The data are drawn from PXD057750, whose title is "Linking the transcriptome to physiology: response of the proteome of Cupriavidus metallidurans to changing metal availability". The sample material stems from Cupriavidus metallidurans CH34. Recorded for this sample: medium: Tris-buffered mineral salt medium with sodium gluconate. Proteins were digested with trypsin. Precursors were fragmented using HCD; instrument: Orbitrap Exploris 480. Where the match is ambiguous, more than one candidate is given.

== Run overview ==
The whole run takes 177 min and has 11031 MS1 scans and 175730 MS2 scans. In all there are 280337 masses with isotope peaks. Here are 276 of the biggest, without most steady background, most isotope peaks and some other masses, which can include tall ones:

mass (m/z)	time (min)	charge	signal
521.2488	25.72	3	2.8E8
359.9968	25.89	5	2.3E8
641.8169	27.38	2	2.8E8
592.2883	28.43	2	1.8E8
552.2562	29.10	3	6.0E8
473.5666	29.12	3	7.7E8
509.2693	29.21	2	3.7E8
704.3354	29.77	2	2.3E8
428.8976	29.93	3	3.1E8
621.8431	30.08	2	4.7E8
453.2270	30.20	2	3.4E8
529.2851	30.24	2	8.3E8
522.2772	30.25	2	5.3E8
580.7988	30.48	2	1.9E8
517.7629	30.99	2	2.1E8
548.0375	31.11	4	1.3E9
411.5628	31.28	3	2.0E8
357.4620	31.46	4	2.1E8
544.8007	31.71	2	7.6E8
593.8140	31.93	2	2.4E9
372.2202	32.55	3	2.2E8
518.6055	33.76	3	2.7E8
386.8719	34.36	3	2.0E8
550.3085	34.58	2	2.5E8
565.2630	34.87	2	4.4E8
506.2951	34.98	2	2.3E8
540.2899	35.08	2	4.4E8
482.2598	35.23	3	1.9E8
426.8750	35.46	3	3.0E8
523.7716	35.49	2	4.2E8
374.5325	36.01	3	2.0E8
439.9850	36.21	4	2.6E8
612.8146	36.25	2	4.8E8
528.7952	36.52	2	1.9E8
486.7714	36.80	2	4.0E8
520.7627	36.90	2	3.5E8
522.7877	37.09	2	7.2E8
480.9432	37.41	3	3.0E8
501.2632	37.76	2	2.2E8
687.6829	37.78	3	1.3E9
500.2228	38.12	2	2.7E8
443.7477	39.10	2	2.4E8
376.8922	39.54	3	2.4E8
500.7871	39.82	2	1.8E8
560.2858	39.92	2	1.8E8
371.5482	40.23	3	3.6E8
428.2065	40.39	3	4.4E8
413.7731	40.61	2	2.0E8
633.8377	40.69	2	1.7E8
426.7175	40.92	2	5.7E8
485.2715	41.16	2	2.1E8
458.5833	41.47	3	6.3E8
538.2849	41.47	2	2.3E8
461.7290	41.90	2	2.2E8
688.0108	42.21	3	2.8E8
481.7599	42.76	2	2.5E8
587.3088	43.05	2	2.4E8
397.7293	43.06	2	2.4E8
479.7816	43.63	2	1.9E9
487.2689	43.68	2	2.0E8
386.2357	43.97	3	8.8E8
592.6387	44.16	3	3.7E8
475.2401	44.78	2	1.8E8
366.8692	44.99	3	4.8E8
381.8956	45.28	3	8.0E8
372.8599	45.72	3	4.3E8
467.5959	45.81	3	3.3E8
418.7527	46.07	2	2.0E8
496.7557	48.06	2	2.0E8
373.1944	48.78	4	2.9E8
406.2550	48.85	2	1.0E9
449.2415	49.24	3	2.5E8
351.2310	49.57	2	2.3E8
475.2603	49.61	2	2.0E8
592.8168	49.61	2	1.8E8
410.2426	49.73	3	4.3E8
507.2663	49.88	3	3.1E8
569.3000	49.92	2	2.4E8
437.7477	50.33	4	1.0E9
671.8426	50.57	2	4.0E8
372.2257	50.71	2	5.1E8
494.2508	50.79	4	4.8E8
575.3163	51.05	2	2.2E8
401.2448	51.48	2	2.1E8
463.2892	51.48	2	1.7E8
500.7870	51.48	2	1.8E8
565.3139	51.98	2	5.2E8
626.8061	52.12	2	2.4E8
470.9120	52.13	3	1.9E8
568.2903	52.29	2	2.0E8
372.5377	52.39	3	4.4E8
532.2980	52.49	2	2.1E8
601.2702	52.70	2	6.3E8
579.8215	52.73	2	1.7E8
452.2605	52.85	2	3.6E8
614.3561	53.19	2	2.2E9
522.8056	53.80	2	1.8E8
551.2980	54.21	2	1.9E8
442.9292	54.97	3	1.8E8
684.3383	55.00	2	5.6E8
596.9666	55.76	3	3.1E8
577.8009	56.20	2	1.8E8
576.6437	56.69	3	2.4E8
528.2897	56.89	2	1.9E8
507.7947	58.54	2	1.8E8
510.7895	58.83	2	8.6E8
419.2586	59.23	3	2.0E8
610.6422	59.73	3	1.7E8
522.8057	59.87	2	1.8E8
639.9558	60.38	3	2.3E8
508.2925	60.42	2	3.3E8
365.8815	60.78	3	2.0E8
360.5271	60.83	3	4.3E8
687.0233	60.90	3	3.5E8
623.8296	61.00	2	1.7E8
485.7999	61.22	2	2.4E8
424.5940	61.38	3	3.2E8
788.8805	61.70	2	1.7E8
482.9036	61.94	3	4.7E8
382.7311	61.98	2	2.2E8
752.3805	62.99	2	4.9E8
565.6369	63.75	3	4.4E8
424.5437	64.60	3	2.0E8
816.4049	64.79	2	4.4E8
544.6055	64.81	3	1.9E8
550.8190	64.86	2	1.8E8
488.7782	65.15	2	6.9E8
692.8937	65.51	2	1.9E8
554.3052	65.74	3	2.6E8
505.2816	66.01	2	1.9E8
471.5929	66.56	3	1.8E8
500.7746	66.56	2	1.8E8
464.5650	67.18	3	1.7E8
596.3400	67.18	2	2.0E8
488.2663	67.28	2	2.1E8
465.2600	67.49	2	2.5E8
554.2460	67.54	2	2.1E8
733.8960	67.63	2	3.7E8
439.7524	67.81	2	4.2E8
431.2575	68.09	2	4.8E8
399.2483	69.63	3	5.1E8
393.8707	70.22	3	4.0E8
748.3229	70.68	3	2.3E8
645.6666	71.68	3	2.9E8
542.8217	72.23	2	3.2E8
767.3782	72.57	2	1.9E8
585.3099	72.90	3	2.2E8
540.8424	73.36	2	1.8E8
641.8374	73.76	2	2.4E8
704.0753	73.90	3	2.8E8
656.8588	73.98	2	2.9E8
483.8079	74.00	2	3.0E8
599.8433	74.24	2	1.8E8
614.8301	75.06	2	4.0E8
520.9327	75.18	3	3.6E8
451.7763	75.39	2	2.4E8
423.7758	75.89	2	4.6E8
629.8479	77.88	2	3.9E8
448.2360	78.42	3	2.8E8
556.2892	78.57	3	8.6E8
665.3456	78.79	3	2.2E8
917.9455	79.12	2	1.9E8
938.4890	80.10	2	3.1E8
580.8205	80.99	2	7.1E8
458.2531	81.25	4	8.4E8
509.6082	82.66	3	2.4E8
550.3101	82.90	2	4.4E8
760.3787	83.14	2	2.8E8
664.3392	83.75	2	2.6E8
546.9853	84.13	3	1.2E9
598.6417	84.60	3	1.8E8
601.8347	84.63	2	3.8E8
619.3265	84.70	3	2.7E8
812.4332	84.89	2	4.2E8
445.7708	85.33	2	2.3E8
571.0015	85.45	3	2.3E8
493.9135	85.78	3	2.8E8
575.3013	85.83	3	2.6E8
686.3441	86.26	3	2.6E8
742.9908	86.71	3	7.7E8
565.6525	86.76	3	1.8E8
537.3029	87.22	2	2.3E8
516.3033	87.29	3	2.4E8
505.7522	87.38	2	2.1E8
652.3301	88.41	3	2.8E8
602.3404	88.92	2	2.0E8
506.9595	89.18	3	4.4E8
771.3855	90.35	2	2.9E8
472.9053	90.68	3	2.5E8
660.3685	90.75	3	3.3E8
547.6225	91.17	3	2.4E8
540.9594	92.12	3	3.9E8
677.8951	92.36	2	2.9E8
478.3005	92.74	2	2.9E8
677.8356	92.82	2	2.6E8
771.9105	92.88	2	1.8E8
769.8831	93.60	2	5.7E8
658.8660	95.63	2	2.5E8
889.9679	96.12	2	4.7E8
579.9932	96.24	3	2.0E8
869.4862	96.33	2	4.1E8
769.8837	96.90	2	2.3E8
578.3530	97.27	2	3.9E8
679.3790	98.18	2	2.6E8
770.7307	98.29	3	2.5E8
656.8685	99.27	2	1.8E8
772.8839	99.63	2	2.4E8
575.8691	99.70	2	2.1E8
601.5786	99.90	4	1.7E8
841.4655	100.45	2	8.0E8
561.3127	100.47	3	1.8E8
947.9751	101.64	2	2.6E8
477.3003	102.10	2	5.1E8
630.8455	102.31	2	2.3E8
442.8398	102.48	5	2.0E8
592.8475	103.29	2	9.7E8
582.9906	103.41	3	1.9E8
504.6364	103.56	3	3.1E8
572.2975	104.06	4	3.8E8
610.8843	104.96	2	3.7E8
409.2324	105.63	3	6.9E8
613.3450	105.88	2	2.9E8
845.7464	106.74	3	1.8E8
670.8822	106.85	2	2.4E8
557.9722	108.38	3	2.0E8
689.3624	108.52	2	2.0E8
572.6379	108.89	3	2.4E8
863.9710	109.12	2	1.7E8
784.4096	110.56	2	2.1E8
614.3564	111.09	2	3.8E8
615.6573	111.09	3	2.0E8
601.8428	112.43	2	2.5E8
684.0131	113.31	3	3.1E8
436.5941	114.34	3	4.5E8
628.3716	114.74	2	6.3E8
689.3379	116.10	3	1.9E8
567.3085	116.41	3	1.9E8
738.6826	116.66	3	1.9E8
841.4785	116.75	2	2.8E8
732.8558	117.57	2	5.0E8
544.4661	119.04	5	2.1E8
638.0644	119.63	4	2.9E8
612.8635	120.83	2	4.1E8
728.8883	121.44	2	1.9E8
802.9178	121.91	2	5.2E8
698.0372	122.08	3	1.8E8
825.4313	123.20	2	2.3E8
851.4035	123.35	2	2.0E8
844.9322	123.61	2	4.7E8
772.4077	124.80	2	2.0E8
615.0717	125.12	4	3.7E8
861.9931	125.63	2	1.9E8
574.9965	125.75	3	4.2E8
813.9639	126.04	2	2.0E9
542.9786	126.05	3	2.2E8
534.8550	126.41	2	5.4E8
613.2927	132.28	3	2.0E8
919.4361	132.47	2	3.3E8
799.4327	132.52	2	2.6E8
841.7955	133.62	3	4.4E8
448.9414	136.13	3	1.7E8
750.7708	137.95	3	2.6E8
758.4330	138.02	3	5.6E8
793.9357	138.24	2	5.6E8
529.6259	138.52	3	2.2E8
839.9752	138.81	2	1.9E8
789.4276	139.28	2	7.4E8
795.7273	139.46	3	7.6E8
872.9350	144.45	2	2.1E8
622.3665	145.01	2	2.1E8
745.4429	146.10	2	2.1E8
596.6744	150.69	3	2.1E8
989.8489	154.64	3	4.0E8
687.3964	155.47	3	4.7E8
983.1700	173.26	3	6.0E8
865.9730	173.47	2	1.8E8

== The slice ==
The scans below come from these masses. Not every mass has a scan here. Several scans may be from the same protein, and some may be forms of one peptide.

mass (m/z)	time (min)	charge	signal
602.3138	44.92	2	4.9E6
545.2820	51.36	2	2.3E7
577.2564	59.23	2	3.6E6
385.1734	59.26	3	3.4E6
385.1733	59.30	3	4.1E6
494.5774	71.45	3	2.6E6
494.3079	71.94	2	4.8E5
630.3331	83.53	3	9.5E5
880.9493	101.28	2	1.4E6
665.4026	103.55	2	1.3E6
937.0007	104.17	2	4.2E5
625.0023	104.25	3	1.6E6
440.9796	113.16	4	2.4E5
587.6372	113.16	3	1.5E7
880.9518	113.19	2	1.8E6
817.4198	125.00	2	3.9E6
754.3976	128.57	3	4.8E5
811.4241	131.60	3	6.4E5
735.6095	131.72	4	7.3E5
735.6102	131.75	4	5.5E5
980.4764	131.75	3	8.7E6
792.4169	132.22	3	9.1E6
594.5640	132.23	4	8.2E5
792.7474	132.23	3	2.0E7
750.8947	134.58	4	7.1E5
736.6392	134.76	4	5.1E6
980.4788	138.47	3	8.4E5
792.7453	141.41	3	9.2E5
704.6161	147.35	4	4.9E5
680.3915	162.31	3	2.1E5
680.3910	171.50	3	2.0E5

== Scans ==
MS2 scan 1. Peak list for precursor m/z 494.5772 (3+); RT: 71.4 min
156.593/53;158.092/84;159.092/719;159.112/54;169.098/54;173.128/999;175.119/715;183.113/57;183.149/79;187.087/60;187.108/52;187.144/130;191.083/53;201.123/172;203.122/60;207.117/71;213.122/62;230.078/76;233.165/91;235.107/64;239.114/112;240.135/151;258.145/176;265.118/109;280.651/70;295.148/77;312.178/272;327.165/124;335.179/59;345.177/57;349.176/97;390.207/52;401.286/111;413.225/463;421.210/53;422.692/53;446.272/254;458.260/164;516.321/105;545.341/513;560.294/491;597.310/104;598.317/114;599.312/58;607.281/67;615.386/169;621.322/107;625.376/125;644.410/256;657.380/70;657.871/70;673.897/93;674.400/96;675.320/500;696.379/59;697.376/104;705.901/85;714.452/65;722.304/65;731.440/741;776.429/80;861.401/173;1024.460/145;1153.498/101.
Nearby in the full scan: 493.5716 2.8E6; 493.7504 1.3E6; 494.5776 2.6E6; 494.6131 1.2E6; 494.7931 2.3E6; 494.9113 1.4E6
Marked peaks: 173.128: a2, 159.092: Imm-W, 175.119: y1, 675.320: y5, 560.294: y4, 413.225: y3, 312.178: y2, 258.145: KE internal, 861.401: y6, 201.123: b2, 458.260: b4, 240.135: KE-H2O internal, 1024.460: y7, 239.114: TH internal, 621.322: b5, 1153.498: y8, 158.092: y1-NH3, 295.148: y2-NH3, 207.117: y3++, 280.651: y4++, 183.113: b2-H2O, 156.593: y2++, 422.692: y6-NH3++, 421.210: KEY internal
Candidate: SLKEYWDFTHR (0.99)
Source protein: Adenosylhomocysteinase (ahcY, Q1LS20)

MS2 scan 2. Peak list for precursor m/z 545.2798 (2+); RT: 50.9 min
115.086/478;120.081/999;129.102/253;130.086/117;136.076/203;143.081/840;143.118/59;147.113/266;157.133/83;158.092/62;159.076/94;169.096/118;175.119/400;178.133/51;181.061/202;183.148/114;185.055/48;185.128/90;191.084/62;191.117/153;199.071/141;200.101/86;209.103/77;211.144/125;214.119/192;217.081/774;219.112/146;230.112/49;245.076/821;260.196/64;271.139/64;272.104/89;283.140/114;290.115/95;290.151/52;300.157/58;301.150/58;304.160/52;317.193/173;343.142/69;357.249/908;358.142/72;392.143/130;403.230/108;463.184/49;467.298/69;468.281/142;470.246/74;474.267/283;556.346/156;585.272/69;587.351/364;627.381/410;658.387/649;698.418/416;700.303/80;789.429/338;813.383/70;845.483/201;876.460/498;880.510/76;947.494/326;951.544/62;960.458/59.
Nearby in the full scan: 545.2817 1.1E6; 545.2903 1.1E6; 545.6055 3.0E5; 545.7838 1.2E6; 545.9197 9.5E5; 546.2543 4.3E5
Marked peaks: 120.081: Imm-F, 357.249: y3, 245.076: b2, 217.081: a2, 698.418: y7, 627.381: y6, 147.113: y1, 129.102: y1-H2O, 845.483: y8, 556.346: y5, 191.117: FA-CO internal, 219.112: FA internal, 468.281: y4-NH3, 392.143: b3, 211.144: PL internal, 130.086: y1-NH3, 183.148: PL-CO internal, 200.101: AQ internal, 467.298: y4-H2O, 260.196: y2, 271.139: AAQ internal, 290.151: FAA internal, 463.184: b4
Candidate: DEFAAAQPLK (0.99)
Source protein: Adenosylhomocysteinase (ahcY, Q1LS20)
Likely also present: AAASMALAVER (2+), giving 143.081: b2, 175.119: y1, 214.119: b3, 301.150: b4, 304.160: y2, 403.230: y3, 474.267: y4, 587.351: y5, 658.387: y6, 789.429: y7, 876.460: y8, 947.494: y9

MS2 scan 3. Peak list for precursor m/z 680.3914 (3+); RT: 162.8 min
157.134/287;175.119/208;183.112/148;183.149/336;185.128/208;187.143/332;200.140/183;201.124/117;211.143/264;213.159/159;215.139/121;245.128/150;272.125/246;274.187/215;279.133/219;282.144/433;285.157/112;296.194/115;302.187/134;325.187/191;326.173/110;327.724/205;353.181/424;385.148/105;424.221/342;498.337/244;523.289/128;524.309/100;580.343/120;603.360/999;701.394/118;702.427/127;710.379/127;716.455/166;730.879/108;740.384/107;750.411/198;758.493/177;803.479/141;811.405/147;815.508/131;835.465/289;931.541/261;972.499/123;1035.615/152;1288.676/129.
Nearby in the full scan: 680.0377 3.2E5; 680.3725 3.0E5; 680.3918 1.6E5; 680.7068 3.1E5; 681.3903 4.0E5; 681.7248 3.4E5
Marked peaks: 603.360: y5, 157.134: a2, 185.128: b2, 716.455: y6, 811.405: b8, 302.187: y5++, 815.508: y7, 710.379: b7
Candidate: IAGSLHMTIQTAVLIETLK (0.90)
Source protein: Adenosylhomocysteinase (ahcY, Q1LS20)

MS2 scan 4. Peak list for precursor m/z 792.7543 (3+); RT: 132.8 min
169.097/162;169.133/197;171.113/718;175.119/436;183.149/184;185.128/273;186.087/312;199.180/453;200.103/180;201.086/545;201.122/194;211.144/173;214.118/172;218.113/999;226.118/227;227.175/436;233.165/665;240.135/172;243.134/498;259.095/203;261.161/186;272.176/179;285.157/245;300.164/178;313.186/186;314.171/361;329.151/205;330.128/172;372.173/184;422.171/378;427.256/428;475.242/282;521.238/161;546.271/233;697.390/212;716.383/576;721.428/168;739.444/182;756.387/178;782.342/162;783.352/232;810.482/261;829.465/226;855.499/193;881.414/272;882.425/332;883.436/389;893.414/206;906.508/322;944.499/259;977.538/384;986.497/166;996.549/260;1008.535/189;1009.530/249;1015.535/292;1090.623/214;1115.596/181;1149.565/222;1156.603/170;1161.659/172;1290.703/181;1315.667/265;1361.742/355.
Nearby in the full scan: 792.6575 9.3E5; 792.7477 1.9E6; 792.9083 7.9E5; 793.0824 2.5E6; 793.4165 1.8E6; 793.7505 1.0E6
Marked peaks: 716.383: y7, 175.119: y1, 186.087: b2, 1015.535: y10, 475.242: y4, 944.499: y9, 285.157: b3, 546.271: y5, 829.465: y8
Candidate: NAVTDLKQDYIVADIGLAGWGR selected as M+1 (0.90)
Source protein: Adenosylhomocysteinase (ahcY, Q1LS20)

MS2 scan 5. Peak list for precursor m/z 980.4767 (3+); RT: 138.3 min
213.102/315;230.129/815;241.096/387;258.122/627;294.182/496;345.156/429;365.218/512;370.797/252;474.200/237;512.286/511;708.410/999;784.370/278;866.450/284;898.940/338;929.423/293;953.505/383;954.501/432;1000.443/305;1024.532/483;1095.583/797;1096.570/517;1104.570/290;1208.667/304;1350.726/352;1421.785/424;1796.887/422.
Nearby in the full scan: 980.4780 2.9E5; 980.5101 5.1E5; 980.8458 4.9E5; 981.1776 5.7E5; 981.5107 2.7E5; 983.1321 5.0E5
Marked peaks: 708.410: y6, 230.129: a2, 1095.583: y11, 258.122: b2, 365.218: y3, 512.286: y4, 294.182: y2, 1024.532: y10, 954.501: y9 M+1, 345.156: b3, 1421.785: y15, 953.505: y9, 1350.726: y14, 1208.667: y12, 1104.570: y22++
Candidate: WASC[+57.0215]NIFSTQDHAAAAIAASGTPVFAFK (0.90)
Source protein: Adenosylhomocysteinase (ahcY, Q1LS20)

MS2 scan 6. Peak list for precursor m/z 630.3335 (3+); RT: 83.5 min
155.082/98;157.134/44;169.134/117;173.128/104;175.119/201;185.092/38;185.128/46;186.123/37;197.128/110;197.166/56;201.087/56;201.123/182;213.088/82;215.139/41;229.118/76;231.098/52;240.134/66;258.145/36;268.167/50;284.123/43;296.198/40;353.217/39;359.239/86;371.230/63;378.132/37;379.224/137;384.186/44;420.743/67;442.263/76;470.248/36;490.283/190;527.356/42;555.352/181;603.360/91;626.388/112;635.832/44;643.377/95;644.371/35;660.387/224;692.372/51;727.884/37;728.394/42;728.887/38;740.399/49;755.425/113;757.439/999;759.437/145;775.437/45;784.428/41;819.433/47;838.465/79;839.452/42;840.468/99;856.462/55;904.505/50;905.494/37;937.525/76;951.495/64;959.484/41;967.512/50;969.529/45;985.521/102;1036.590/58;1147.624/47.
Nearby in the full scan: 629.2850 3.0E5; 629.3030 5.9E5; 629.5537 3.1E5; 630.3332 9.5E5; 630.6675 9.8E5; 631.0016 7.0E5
Marked peaks: 757.439: y7, 660.387: y6, 175.119: y1, 490.283: y4, 555.352: b5, 379.224: y7++, 755.425: b7, 626.388: b6, 985.521: b9, 155.082: PG internal, 603.360: y5, 359.239: y3, 213.088: ET-H2O internal, 838.465: b8-H2O, 442.263: b4, 240.134: b2-H2O, 371.230: b3, 201.087: AE internal, 231.098: ET internal, 268.167: PGL internal, 967.512: b9-H2O, 185.128: IA internal, 157.134: IA-CO internal, 527.356: a5, 839.452: b8-NH3, 353.217: b3-H2O, 378.132: TEM[+15.9949] internal, 258.145: b2
Candidate: KEIAIAETEM[+15.9949]PGLMAIR (0.99)
Source protein: Adenosylhomocysteinase (ahcY, Q1LS20)

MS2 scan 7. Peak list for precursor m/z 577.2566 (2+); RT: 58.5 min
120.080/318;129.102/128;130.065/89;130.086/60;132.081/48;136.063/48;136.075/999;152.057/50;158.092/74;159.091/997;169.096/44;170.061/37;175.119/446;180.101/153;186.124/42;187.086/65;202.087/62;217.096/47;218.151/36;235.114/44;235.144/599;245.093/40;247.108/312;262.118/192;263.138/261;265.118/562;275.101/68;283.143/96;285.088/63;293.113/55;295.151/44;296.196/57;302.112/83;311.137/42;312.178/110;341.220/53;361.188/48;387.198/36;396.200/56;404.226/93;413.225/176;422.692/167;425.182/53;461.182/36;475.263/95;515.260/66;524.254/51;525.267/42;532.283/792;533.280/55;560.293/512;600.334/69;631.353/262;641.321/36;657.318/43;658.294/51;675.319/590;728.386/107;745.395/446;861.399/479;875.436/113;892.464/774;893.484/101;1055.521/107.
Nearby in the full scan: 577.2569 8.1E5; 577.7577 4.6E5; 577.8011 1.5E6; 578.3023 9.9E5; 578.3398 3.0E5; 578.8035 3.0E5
Relative to scan 1, the neutral mass is about 328.21 Da lighter. Shared peaks include that scan's y1, y2, y3, y4, y5 and y6. Shifted by that mass: scan 1's b5 to 293.113 (b2 here).
Marked peaks: 136.075: Imm-Y, 159.091: Imm-W, 675.319: y5, 265.118: a2, 560.293: y4, 861.399: y6, 175.119: y1, 120.080: Imm-F, 413.225: y3, 422.692: y6-NH3++, 312.178: y2, 302.112: WD internal, 158.092: y1-NH3, 275.101: b2-H2O, 396.200: y3-NH3, 293.113: b2, 658.294: y5-NH3, 295.151: y2-NH3, 461.182: b3-H2O
Candidate: EYWDFTHR (0.99)
Source protein: Adenosylhomocysteinase (ahcY, Q1LS20)
Likely also present: VYFNVGAGTAR (2+), giving 263.138: b2, 404.226: y4, 475.263: y5, 532.283: y6, 631.353: y7, 745.395: y8, 892.464: y9, 1055.521: y10

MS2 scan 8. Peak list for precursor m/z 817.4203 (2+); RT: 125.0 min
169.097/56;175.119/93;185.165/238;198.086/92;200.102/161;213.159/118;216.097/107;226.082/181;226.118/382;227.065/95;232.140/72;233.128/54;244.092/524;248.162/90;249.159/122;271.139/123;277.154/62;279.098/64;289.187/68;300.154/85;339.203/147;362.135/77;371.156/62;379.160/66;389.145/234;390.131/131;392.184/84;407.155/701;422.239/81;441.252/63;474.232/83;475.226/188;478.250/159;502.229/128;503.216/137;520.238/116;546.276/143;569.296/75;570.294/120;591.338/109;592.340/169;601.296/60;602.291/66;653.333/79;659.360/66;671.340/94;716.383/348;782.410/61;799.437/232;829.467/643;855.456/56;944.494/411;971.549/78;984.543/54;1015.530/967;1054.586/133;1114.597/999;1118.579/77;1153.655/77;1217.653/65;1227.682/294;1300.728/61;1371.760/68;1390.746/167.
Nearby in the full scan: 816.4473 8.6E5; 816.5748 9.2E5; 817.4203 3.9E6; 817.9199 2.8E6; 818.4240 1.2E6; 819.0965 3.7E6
Marked peaks: 1114.597: y11, 1015.530: y10, 407.155: b3, 829.467: y8, 244.092: b2, 944.494: y9, 716.383: y7, 1227.682: y12, 185.165: IV-CO internal, 389.145: b3-H2O, 226.082: b2-H2O, 1390.746: y13, 546.276: y5, 503.216: b4-NH3, 390.131: b3-NH3, 502.229: b4-H2O, 249.159: YI-CO internal, 213.159: IV internal, 520.238: b4, 216.097: a2, 227.065: b2-NH3, 175.119: y1, 300.154: ADI internal, 392.184: DYI internal, 232.140: y2, 659.360: y6, 379.160: a3, 279.098: DY internal, 277.154: YI internal, 601.296: b5-H2O
Candidate: QDYIVADIGLAGWGR (0.99)
Source protein: Adenosylhomocysteinase (ahcY, Q1LS20)
Likely also present: AQAFVM[+15.9949]DDVLLAGLR (2+), giving 200.102: b2, 271.139: b3, 971.549: y9, 1118.579: y10, 1217.653: y11

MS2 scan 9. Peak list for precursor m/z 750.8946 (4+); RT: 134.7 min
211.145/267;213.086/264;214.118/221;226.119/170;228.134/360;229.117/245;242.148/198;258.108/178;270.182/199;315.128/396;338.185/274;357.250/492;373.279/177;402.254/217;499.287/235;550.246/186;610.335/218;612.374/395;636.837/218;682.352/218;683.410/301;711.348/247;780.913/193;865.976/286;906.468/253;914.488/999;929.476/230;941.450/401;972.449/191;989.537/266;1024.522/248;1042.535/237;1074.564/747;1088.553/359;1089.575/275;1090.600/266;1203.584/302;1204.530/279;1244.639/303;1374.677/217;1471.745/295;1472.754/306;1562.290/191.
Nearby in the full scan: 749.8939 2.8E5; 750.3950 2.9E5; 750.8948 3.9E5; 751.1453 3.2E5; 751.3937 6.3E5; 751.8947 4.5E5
Marked peaks: 914.488: y17++, 357.250: y3, 612.374: b5, 683.410: b6, 865.976: y16++, 1089.575: y10, 1024.522: b9-H2O, 1042.535: b9, 499.287: b4, 214.118: AAA internal, 780.913: y14++
Candidate: K[+57.0215]EIAIAETEMPGLMAIRDEFAAAQPLK (0.30); or [+57.0215]-KEIAIAETEMPGLMAIRDEFAAAQPLK (0.10)
Source protein: Adenosylhomocysteinase (ahcY, Q1LS20), if the peptide is right

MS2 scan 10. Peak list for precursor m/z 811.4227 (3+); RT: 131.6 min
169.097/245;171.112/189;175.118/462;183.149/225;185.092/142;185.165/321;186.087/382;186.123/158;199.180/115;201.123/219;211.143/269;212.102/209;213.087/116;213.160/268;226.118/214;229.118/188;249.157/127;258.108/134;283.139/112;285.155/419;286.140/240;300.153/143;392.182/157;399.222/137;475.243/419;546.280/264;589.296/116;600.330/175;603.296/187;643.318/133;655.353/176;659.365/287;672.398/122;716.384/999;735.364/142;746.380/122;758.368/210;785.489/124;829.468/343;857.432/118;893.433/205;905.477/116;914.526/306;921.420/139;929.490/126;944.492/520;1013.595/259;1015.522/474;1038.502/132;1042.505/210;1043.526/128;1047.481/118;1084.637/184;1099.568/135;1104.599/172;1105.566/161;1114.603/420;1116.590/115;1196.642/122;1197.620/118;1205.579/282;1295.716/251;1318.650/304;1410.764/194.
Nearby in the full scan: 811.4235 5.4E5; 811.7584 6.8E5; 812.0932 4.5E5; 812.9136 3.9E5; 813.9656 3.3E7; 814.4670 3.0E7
Compared with scan 8, this peptide measures about 798.42 Da heavier. The peaks in common include scan 8's y1, y5, y6, y7, y8, y9, y10 and y11. Moved by the same mass: that scan's b2 to 1042.505 (b9 here), b3 to 1205.579 (b10 here), b4 to 1318.650 (b11 here).
Marked peaks: 716.384: y7, 944.492: y9, 1015.522: y10, 175.118: y1, 1114.603: y11, 285.155: b3, 475.243: y4, 186.087: b2, 829.468: y8, 185.165: IV-CO internal, 1318.650: b11, 659.365: y6, 1205.579: b10, 213.160: IV internal, 546.280: y5, 286.140: VAD internal, 201.123: VT internal, 1042.505: b9, 171.112: AV internal, 229.118: DL internal, 603.296: b10++, 392.182: DYI internal, 300.153: ADI internal, 399.222: IVAD internal
Candidate: NAVTDLK[+57.0215]QDYIVADIGLAGWGR (0.70)
Source protein: Adenosylhomocysteinase (ahcY, Q1LS20), if the peptide is right

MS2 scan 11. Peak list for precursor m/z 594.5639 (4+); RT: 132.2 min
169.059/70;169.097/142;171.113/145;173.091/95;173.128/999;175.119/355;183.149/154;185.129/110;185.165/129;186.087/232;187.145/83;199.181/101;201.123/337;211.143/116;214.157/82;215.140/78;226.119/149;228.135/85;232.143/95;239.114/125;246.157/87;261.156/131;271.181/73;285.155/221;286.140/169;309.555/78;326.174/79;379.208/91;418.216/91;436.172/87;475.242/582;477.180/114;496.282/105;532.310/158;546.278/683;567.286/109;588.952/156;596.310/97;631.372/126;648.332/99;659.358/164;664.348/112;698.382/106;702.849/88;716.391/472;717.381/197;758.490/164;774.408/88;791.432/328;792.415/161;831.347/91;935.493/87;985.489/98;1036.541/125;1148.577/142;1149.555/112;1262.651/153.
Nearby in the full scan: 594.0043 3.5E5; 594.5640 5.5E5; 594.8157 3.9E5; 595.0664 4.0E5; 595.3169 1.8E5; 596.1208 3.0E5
Against scan 8, this peptide measures about 741.40 Da heavier. Shared peaks include that scan's y1, y2, y5, y6 and y7. Moved by the same mass: that scan's b2 to 985.489 (b9 here), b3 to 1148.577 (b10 here).
Marked peaks: 546.278: y5, 475.242: y4, 716.391: y7, 175.119: y1, 186.087: b2, 285.155: b3, 286.140: VAD internal, 659.358: y6, 792.415: prec+++, 1148.577: b10, 985.489: b9, 596.310: b6-H2O, 232.143: y2, 418.216: y3, 169.059: b2-NH3
Candidate: NAVTDLKQDYIVADIGLAGWGR (0.99)
Source protein: Adenosylhomocysteinase (ahcY, Q1LS20)

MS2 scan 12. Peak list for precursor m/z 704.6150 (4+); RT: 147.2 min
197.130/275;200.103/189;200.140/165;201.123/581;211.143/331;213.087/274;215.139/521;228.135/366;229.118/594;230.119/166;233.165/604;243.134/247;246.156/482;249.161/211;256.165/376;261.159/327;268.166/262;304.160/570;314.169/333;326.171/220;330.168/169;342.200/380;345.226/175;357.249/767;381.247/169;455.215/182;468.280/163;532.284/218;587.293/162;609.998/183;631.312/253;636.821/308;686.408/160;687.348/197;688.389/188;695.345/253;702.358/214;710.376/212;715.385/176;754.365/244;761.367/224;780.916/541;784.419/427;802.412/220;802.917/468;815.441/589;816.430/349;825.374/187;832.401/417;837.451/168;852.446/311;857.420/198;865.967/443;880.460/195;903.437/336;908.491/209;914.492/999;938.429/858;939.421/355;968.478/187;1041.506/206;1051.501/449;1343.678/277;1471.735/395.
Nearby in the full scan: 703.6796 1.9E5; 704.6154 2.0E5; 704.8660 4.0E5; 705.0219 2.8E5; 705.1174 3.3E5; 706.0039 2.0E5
Marked peaks: 914.492: y17++, 357.249: y3, 780.916: y14++, 215.139: a2, 865.967: y16++, 256.165: AIA internal, 314.169: b3, 1343.678: y25++, 268.166: PGL internal, 243.134: b2, 710.376: b7-H2O, 857.420: b8, 609.998: y17+++, 715.385: y13++, 837.451: y15++, 468.280: y4-NH3
Candidate: EIAIAETEMPGLMAIRDEFAAAQPLK (0.90)
Source protein: Adenosylhomocysteinase (ahcY, Q1LS20)

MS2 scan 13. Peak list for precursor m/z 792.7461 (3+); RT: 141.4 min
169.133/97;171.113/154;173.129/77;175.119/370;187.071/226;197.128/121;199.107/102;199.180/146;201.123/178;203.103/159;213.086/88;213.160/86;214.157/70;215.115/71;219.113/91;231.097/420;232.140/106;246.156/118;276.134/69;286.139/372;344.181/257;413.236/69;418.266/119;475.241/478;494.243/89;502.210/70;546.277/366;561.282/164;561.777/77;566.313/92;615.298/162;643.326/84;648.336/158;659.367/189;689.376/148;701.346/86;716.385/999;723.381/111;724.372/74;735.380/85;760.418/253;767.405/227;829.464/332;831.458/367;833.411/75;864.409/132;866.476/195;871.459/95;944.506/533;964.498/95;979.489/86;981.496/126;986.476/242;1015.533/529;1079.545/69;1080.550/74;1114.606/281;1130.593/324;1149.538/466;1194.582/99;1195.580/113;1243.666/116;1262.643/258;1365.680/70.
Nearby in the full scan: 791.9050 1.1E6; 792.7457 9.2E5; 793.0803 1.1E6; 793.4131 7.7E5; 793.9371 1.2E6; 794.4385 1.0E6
Relative to scan 11, the neutral mass is about 0.99 Da heavier. Recurring here: that scan's y1, y2, y4, y5, y6 and y7. Moved by the same mass: scan 11's b2 to 187.071, b3 to 286.139, b9 to 986.476.
Marked peaks: 716.385: y7, 944.506: y9, 1015.533: y10, 475.241: y4, 1149.538: b10, 286.139: b3, 175.119: y1, 546.277: y5, 829.464: y8, 1114.606: y11, 1262.643: b11, 986.476: b9, 187.071: b2, 659.367: y6, 201.123: VT internal, 615.298: b6, 171.113: AV internal, 232.140: y2, 871.459: b8, 213.160: IV internal, 173.129: VT-CO internal, 215.115: y2-NH3, 502.210: b5
Candidate: N[+0.9840]AVTDLKQDYIVADIGLAGWGR (0.98)
Source protein: Adenosylhomocysteinase (ahcY, Q1LS20)

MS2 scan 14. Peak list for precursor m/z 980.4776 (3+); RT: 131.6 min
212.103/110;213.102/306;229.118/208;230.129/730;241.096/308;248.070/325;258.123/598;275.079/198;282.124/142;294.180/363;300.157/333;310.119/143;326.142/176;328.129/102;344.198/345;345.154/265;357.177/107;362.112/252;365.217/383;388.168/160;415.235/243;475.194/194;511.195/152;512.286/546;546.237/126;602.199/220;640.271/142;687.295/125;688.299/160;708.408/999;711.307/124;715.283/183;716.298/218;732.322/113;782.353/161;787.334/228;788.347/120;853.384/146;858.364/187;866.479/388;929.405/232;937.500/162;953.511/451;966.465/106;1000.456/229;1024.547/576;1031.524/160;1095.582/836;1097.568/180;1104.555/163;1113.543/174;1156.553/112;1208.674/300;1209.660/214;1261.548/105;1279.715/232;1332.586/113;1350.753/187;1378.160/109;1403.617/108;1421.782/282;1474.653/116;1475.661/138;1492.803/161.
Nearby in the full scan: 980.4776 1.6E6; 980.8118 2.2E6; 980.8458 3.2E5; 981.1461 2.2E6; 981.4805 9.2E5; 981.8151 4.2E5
The same precursor as scan 5, but 7 min earlier. Shared peaks include scan 5's y6, y9, y10, y11, y12, y14, y15 and y22++.
Marked peaks: 708.408: y6, 1095.582: y11, 230.129: a2, 258.123: b2, 1024.547: y10, 512.286: y4, 953.511: y9, 866.479: y8, 365.217: y3, 294.180: y2, 344.198: PVF internal, 248.070: SC[+57.0215] internal, 1208.674: y12, 1421.782: y15, 345.154: b3, 362.112: SC[+57.0215]N internal, 415.235: PVFA internal, 1279.715: y13, 602.199: b5-NH3, 275.079: C[+57.0215]N internal, 475.194: SC[+57.0215]NI internal, 1350.753: y14, 715.283: b6-NH3, 1104.555: y22++, 1492.803: y16, 732.322: b6
Candidate: WASC[+57.0215]NIFSTQDHAAAAIAASGTPVFAFK (0.99)
Source protein: Adenosylhomocysteinase (ahcY, Q1LS20)

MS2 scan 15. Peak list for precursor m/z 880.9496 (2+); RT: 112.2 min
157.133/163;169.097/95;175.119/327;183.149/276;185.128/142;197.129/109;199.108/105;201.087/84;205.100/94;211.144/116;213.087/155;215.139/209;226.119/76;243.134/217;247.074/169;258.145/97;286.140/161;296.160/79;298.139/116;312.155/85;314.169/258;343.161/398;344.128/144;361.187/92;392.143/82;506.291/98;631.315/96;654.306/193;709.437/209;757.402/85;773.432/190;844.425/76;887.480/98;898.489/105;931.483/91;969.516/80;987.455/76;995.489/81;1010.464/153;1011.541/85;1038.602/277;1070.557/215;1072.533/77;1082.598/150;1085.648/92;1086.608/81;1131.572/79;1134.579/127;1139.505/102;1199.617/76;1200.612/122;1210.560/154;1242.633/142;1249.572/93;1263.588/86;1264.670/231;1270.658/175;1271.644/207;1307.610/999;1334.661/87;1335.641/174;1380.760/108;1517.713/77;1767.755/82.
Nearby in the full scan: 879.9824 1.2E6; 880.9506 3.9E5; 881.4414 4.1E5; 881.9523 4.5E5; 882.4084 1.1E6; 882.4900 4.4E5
Relative to scan 6, the neutral mass is about 128.09 Da lighter. Recurring here: scan 6's y1. Shifted by that mass: scan 6's b3 to 243.134 (b2 here), b4 to 314.169 (b3 here).
Marked peaks: 175.119: y1, 314.169: b3, 243.134: b2, 1070.557: y10-CH4SO, 709.437: y7-CH4SO, 215.139: a2, 773.432: y7, 1134.579: y10, 1334.661: y12, 1263.588: y11, 969.516: y9-CH4SO, 296.160: b3-H2O
Candidate: EIAIAETEMPGLM[+15.9949]AIR (0.90)
Source protein: Adenosylhomocysteinase (ahcY, Q1LS20)

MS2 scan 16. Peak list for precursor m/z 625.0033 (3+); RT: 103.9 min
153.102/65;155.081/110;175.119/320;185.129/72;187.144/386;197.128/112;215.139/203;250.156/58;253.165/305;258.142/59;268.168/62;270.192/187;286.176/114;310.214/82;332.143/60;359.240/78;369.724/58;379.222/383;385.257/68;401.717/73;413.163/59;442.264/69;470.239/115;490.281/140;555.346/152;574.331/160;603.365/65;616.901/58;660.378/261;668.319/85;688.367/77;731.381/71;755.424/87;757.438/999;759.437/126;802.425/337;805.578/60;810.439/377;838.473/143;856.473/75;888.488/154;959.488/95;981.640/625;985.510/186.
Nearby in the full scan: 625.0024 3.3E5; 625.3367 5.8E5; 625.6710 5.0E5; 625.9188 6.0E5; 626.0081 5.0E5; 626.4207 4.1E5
Against scan 6, the neutral mass is about 15.99 Da lighter. The peaks in common include scan 6's b9, y1, y3, y4, y5, y6, y7 and y7++.
Marked peaks: 757.438: y7, 379.222: y7++, 175.119: y1, 660.378: y6, 270.192: y2-H2O, 985.510: b9, 888.488: y8, 555.346: b5, 838.473: b8-H2O, 490.281: y4, 470.239: PGLMA internal, 155.081: PG internal, 755.424: b7, 359.240: y3, 856.473: b8, 185.129: IA internal, 442.264: b4, 603.365: y5, 258.142: b2
Candidate: KEIAIAETEMPGLMAIR (0.99)
Source protein: Adenosylhomocysteinase (ahcY, Q1LS20)

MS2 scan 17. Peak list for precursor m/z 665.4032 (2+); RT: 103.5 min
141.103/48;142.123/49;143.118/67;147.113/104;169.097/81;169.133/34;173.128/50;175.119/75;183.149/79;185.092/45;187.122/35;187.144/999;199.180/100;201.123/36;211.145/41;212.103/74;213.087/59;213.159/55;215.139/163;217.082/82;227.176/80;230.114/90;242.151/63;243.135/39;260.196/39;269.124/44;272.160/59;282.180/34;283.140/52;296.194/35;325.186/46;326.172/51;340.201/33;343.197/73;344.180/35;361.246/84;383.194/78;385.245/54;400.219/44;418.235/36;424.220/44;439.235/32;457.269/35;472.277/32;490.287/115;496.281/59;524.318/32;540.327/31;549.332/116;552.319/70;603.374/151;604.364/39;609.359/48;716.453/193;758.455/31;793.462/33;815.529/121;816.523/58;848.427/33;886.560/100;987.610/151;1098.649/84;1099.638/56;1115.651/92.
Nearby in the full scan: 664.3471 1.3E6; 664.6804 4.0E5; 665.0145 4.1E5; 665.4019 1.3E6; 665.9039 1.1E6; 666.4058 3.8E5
Marked peaks: 187.144: a2, 716.453: y6, 215.139: b2, 987.610: y9, 603.374: y5, 815.529: y7, 549.332: y10-H2O++, 490.287: y4, 147.113: y1, 886.560: y8, 199.180: LI-CO internal, 230.114: QT internal, 1098.649: y10-NH3, 361.246: y3, 227.176: LI internal, 212.103: QT-H2O internal, 343.197: b3, 242.151: IQ internal, 272.160: TAV internal, 213.159: VL internal, 385.245: TAVL internal, 326.172: b3-NH3, 325.186: b3-H2O, 400.219: QTAV internal, 243.135: IE internal, 260.196: y2, 457.269: LIET internal, 344.180: IET internal, 472.277: y4-H2O
Candidate: TIQTAVLIETLK (0.99)
Source protein: Adenosylhomocysteinase (ahcY, Q1LS20)

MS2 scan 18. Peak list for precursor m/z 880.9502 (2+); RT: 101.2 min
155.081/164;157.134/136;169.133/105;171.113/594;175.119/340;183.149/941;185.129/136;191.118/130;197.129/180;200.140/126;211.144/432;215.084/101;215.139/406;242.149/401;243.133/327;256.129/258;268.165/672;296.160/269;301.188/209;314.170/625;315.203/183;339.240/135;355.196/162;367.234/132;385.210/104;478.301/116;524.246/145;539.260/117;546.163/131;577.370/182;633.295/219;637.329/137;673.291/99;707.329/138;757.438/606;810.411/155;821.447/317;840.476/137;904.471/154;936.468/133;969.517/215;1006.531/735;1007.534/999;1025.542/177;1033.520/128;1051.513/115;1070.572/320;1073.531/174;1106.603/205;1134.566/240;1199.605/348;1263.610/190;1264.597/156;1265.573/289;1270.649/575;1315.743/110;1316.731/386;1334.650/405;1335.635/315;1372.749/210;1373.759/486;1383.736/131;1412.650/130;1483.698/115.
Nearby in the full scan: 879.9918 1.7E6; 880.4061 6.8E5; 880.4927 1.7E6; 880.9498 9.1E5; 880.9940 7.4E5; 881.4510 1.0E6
The same precursor as scan 15, but 11 min earlier. A modification may sit on another residue here, which would move the fragments between the two sites. Recurring here: scan 15's b2, b3, y1, y10, y11 and y12.
Marked peaks: 268.165: PGL internal, 314.170: b3, 757.438: y7, 1270.649: y12-CH4SO, 215.139: a2, 1334.650: y12, 1199.605: y11-CH4SO, 175.119: y1, 243.133: b2, 1070.572: y10-CH4SO, 296.160: b3-H2O, 1134.566: y10, 969.517: y9-CH4SO, 1263.610: y11, 904.471: y8, 840.476: y8-CH4SO, 1383.736: y13-CH4SO, 1033.520: y9, 385.210: AIAE internal
Candidate: EIAIAETEM[+15.9949]PGLMAIR (0.98)
Source protein: Adenosylhomocysteinase (ahcY, Q1LS20)

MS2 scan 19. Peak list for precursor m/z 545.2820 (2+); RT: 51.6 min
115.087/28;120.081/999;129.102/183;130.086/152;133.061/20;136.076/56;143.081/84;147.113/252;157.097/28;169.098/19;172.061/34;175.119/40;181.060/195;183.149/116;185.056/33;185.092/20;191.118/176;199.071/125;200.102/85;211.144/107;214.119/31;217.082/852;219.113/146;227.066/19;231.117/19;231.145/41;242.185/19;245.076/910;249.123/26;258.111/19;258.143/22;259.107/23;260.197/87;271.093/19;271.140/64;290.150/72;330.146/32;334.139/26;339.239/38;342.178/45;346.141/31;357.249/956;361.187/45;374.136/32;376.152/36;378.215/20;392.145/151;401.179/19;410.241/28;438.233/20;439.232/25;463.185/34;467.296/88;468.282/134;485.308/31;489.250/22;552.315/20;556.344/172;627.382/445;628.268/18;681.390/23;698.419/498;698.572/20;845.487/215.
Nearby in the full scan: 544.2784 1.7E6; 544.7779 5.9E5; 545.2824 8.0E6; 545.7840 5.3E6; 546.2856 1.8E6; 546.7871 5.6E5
The same precursor as scan 2. The peaks in common include that scan's b4, y1, y2, y3, y5, y6, y7 and y8.
Marked peaks: 120.081: Imm-F, 357.249: y3, 245.076: b2, 217.082: a2, 698.419: y7, 627.382: y6, 147.113: y1, 845.487: y8, 129.102: y1-H2O, 191.118: FA-CO internal, 556.344: y5, 130.086: y1-NH3, 392.145: b3, 219.113: FA internal, 468.282: y4-NH3, 183.149: PL-CO internal, 211.144: PL internal, 467.296: y4-H2O, 260.197: y2, 200.102: AQ internal, 143.081: AA internal, 290.150: FAA internal, 271.140: AAQ internal, 361.187: FAAA internal, 342.178: AAAQ internal, 339.239: y3-H2O, 463.185: b4, 374.136: b3-H2O, 485.308: y4, 214.119: AAA internal, 115.087: AA-CO internal, 410.241: AQPL internal, 681.390: y7-NH3, 227.066: b2-H2O, 242.185: y2-H2O
Candidate: DEFAAAQPLK (0.99)
Source protein: Adenosylhomocysteinase (ahcY, Q1LS20)

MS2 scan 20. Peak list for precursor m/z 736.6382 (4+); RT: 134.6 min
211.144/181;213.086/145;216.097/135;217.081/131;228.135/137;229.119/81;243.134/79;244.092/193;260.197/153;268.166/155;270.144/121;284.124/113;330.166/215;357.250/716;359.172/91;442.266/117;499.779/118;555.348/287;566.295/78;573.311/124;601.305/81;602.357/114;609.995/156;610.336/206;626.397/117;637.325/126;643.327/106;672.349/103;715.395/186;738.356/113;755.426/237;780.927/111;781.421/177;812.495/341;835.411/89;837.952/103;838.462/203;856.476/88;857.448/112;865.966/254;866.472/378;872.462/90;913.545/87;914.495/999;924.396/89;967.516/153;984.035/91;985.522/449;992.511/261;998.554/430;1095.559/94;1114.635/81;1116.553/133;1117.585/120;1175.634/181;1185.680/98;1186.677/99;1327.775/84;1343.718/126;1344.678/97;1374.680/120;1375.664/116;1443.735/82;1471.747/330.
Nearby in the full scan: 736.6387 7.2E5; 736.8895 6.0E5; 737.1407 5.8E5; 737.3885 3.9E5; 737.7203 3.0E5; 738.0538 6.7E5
Compared with scan 12, the neutral mass is about 128.09 Da heavier. Shared peaks include scan 12's y3, y13++, y14++, y16++, y17++ and y17+++. Moved by the same mass: that scan's b3 to 442.266 (b4 here), b8 to 985.522 (b9 here).
Marked peaks: 914.495: y17++, 357.250: y3, 985.522: b9, 866.472: y16++ M+1, 555.348: b5, 865.966: y16++, 755.426: b7, 838.462: b8-H2O, 715.395: y13++, 211.144: PL internal, 609.995: y17+++, 268.166: PGL internal, 260.197: y2, 967.516: b9-H2O, 1116.553: b10, 1343.718: y25++, 626.397: b6, 442.266: b4, 857.448: y16-NH3++, 780.927: y14++, 856.476: b8, 243.134: EI internal
Candidate: KEIAIAETEMPGLMAIRDEFAAAQPLK (0.99)
Source protein: Adenosylhomocysteinase (ahcY, Q1LS20)

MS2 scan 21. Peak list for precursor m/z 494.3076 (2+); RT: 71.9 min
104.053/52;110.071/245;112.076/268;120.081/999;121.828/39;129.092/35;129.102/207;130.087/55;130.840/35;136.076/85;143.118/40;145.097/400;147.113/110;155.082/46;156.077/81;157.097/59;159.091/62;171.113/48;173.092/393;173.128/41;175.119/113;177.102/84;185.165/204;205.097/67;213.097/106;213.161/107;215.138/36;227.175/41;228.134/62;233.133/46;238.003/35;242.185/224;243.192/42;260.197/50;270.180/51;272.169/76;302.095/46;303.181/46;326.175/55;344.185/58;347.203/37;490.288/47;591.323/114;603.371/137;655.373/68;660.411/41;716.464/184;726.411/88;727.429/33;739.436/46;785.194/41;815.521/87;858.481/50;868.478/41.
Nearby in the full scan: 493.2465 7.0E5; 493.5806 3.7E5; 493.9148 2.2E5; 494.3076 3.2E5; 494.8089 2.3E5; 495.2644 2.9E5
Relative to scan 17, this peptide measures about 342.19 Da lighter. Shared peaks include that scan's y1, y2, y4, y5, y6 and y7.
Marked peaks: 145.097: a2, 173.092: b2, 242.185: y2-H2O, 129.102: y1-H2O, 716.464: y6, 603.371: y5, 147.113: y1, 815.521: y7, 344.185: IET internal, 130.087: y1-NH3, 260.197: y2, 490.288: y4, 155.082: b2-H2O
Candidate: TAVLIETLK (0.99)
Source protein: Adenosylhomocysteinase (ahcY, Q1LS20)

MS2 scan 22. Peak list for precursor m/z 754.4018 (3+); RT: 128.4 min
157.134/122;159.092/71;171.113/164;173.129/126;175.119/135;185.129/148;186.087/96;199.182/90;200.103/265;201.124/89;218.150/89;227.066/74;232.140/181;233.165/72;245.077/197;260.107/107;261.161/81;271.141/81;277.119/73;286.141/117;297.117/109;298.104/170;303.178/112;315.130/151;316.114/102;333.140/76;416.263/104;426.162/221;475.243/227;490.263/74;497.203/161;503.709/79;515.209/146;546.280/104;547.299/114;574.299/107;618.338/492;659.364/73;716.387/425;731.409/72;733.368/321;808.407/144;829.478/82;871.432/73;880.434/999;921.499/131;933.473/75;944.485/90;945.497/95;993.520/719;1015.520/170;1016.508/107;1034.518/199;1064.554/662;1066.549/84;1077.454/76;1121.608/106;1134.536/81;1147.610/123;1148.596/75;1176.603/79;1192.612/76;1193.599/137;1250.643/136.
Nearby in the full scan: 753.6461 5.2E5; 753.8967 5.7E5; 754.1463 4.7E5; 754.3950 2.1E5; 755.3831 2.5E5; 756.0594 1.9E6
Relative to scan 11, the neutral mass is about 114.04 Da lighter. The peaks in common include scan 11's y1, y2, y4, y5, y6 and y7. Shifted by that mass: that scan's b3 to 171.113 (b2 here), b10 to 1034.518 (b9 here).
Marked peaks: 716.387: y7, 475.243: y4, 1034.518: b9, 232.140: y2, 1015.520: y10, 171.113: b2, 808.407: y15-H2O++, 175.119: y1, 1147.610: b10, 286.141: VAD internal, 574.299: b10++, 1016.508: b9-H2O, 546.280: y5, 944.485: y9, 829.478: y8, 659.364: y6, 159.092: Imm-W
Candidate: AVTDLKQDYIVADIGLAGWGR (0.99)
Source protein: Adenosylhomocysteinase (ahcY, Q1LS20)

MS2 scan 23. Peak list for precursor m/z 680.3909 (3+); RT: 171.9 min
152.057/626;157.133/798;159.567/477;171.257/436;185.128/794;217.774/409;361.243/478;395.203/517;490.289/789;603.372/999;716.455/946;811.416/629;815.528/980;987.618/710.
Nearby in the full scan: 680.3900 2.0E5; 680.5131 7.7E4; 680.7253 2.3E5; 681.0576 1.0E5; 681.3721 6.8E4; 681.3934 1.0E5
Same precursor as scan 3, but 9 min later. The peaks in common include that scan's b2, b8, y5 and y6.
Marked peaks: 603.372: y5, 815.528: y7, 716.455: y6, 157.133: a2, 185.128: b2, 490.289: y4, 987.618: y9, 811.416: b8, 395.203: GSLH internal, 361.243: y3
Candidate: IAGSLHMTIQTAVLIETLK (0.90)
Source protein: Adenosylhomocysteinase (ahcY, Q1LS20)

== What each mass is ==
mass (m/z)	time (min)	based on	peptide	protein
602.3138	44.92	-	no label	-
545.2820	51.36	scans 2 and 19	DEFAAAQPLK	ahcY
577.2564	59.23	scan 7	EYWDFTHR	ahcY
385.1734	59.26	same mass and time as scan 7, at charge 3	EYWDFTHR	ahcY
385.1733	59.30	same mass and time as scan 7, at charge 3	EYWDFTHR	ahcY
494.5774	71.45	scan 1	SLKEYWDFTHR	ahcY
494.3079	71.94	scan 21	TAVLIETLK	ahcY
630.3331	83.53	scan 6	KEIAIAETEM[+15.9949]PGLMAIR	ahcY
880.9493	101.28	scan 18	EIAIAETEM[+15.9949]PGLMAIR	ahcY
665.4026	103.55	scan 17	TIQTAVLIETLK	ahcY
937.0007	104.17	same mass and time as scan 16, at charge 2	KEIAIAETEMPGLMAIR	ahcY
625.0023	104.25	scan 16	KEIAIAETEMPGLMAIR	ahcY
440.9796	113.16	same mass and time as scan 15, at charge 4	EIAIAETEMPGLM[+15.9949]AIR	ahcY
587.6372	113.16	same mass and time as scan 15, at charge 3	EIAIAETEMPGLM[+15.9949]AIR	ahcY
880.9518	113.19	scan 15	EIAIAETEMPGLM[+15.9949]AIR	ahcY
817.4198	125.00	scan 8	QDYIVADIGLAGWGR	ahcY
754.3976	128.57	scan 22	AVTDLKQDYIVADIGLAGWGR	ahcY
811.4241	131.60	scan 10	NAVTDLK[+57.0215]QDYIVADIGLAGWGR (uncertain)	ahcY, if the peptide is right
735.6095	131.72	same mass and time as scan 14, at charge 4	WASC[+57.0215]NIFSTQDHAAAAIAASGTPVFAFK	ahcY
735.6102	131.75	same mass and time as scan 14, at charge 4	WASC[+57.0215]NIFSTQDHAAAAIAASGTPVFAFK	ahcY
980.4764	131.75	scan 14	WASC[+57.0215]NIFSTQDHAAAAIAASGTPVFAFK	ahcY
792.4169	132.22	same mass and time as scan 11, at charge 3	NAVTDLKQDYIVADIGLAGWGR	ahcY
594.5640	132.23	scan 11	NAVTDLKQDYIVADIGLAGWGR	ahcY
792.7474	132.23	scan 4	NAVTDLKQDYIVADIGLAGWGR selected as M+1	ahcY
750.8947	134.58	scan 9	K[+57.0215]EIAIAETEMPGLMAIRDEFAAAQPLK (only a guess)	ahcY, if the peptide is right
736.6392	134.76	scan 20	KEIAIAETEMPGLMAIRDEFAAAQPLK	ahcY
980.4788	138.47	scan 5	WASC[+57.0215]NIFSTQDHAAAAIAASGTPVFAFK	ahcY
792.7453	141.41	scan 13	N[+0.9840]AVTDLKQDYIVADIGLAGWGR	ahcY
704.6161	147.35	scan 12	EIAIAETEMPGLMAIRDEFAAAQPLK	ahcY
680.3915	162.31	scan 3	IAGSLHMTIQTAVLIETLK	ahcY
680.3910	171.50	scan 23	IAGSLHMTIQTAVLIETLK	ahcY

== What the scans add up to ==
- Scans 1, 2, 3, 4, 5, 6, 7, 8, 11, 12, 13, 14, 15, 16, 17, 18, 19, 20, 21, 22 and 23: 14 peptides of Adenosylhomocysteinase (ahcY, Q1LS20). These scans cover residues 2-50, 54-72, 80-107 and 110-120 of its 472 residues. Scans 9 and 10 may belong here too.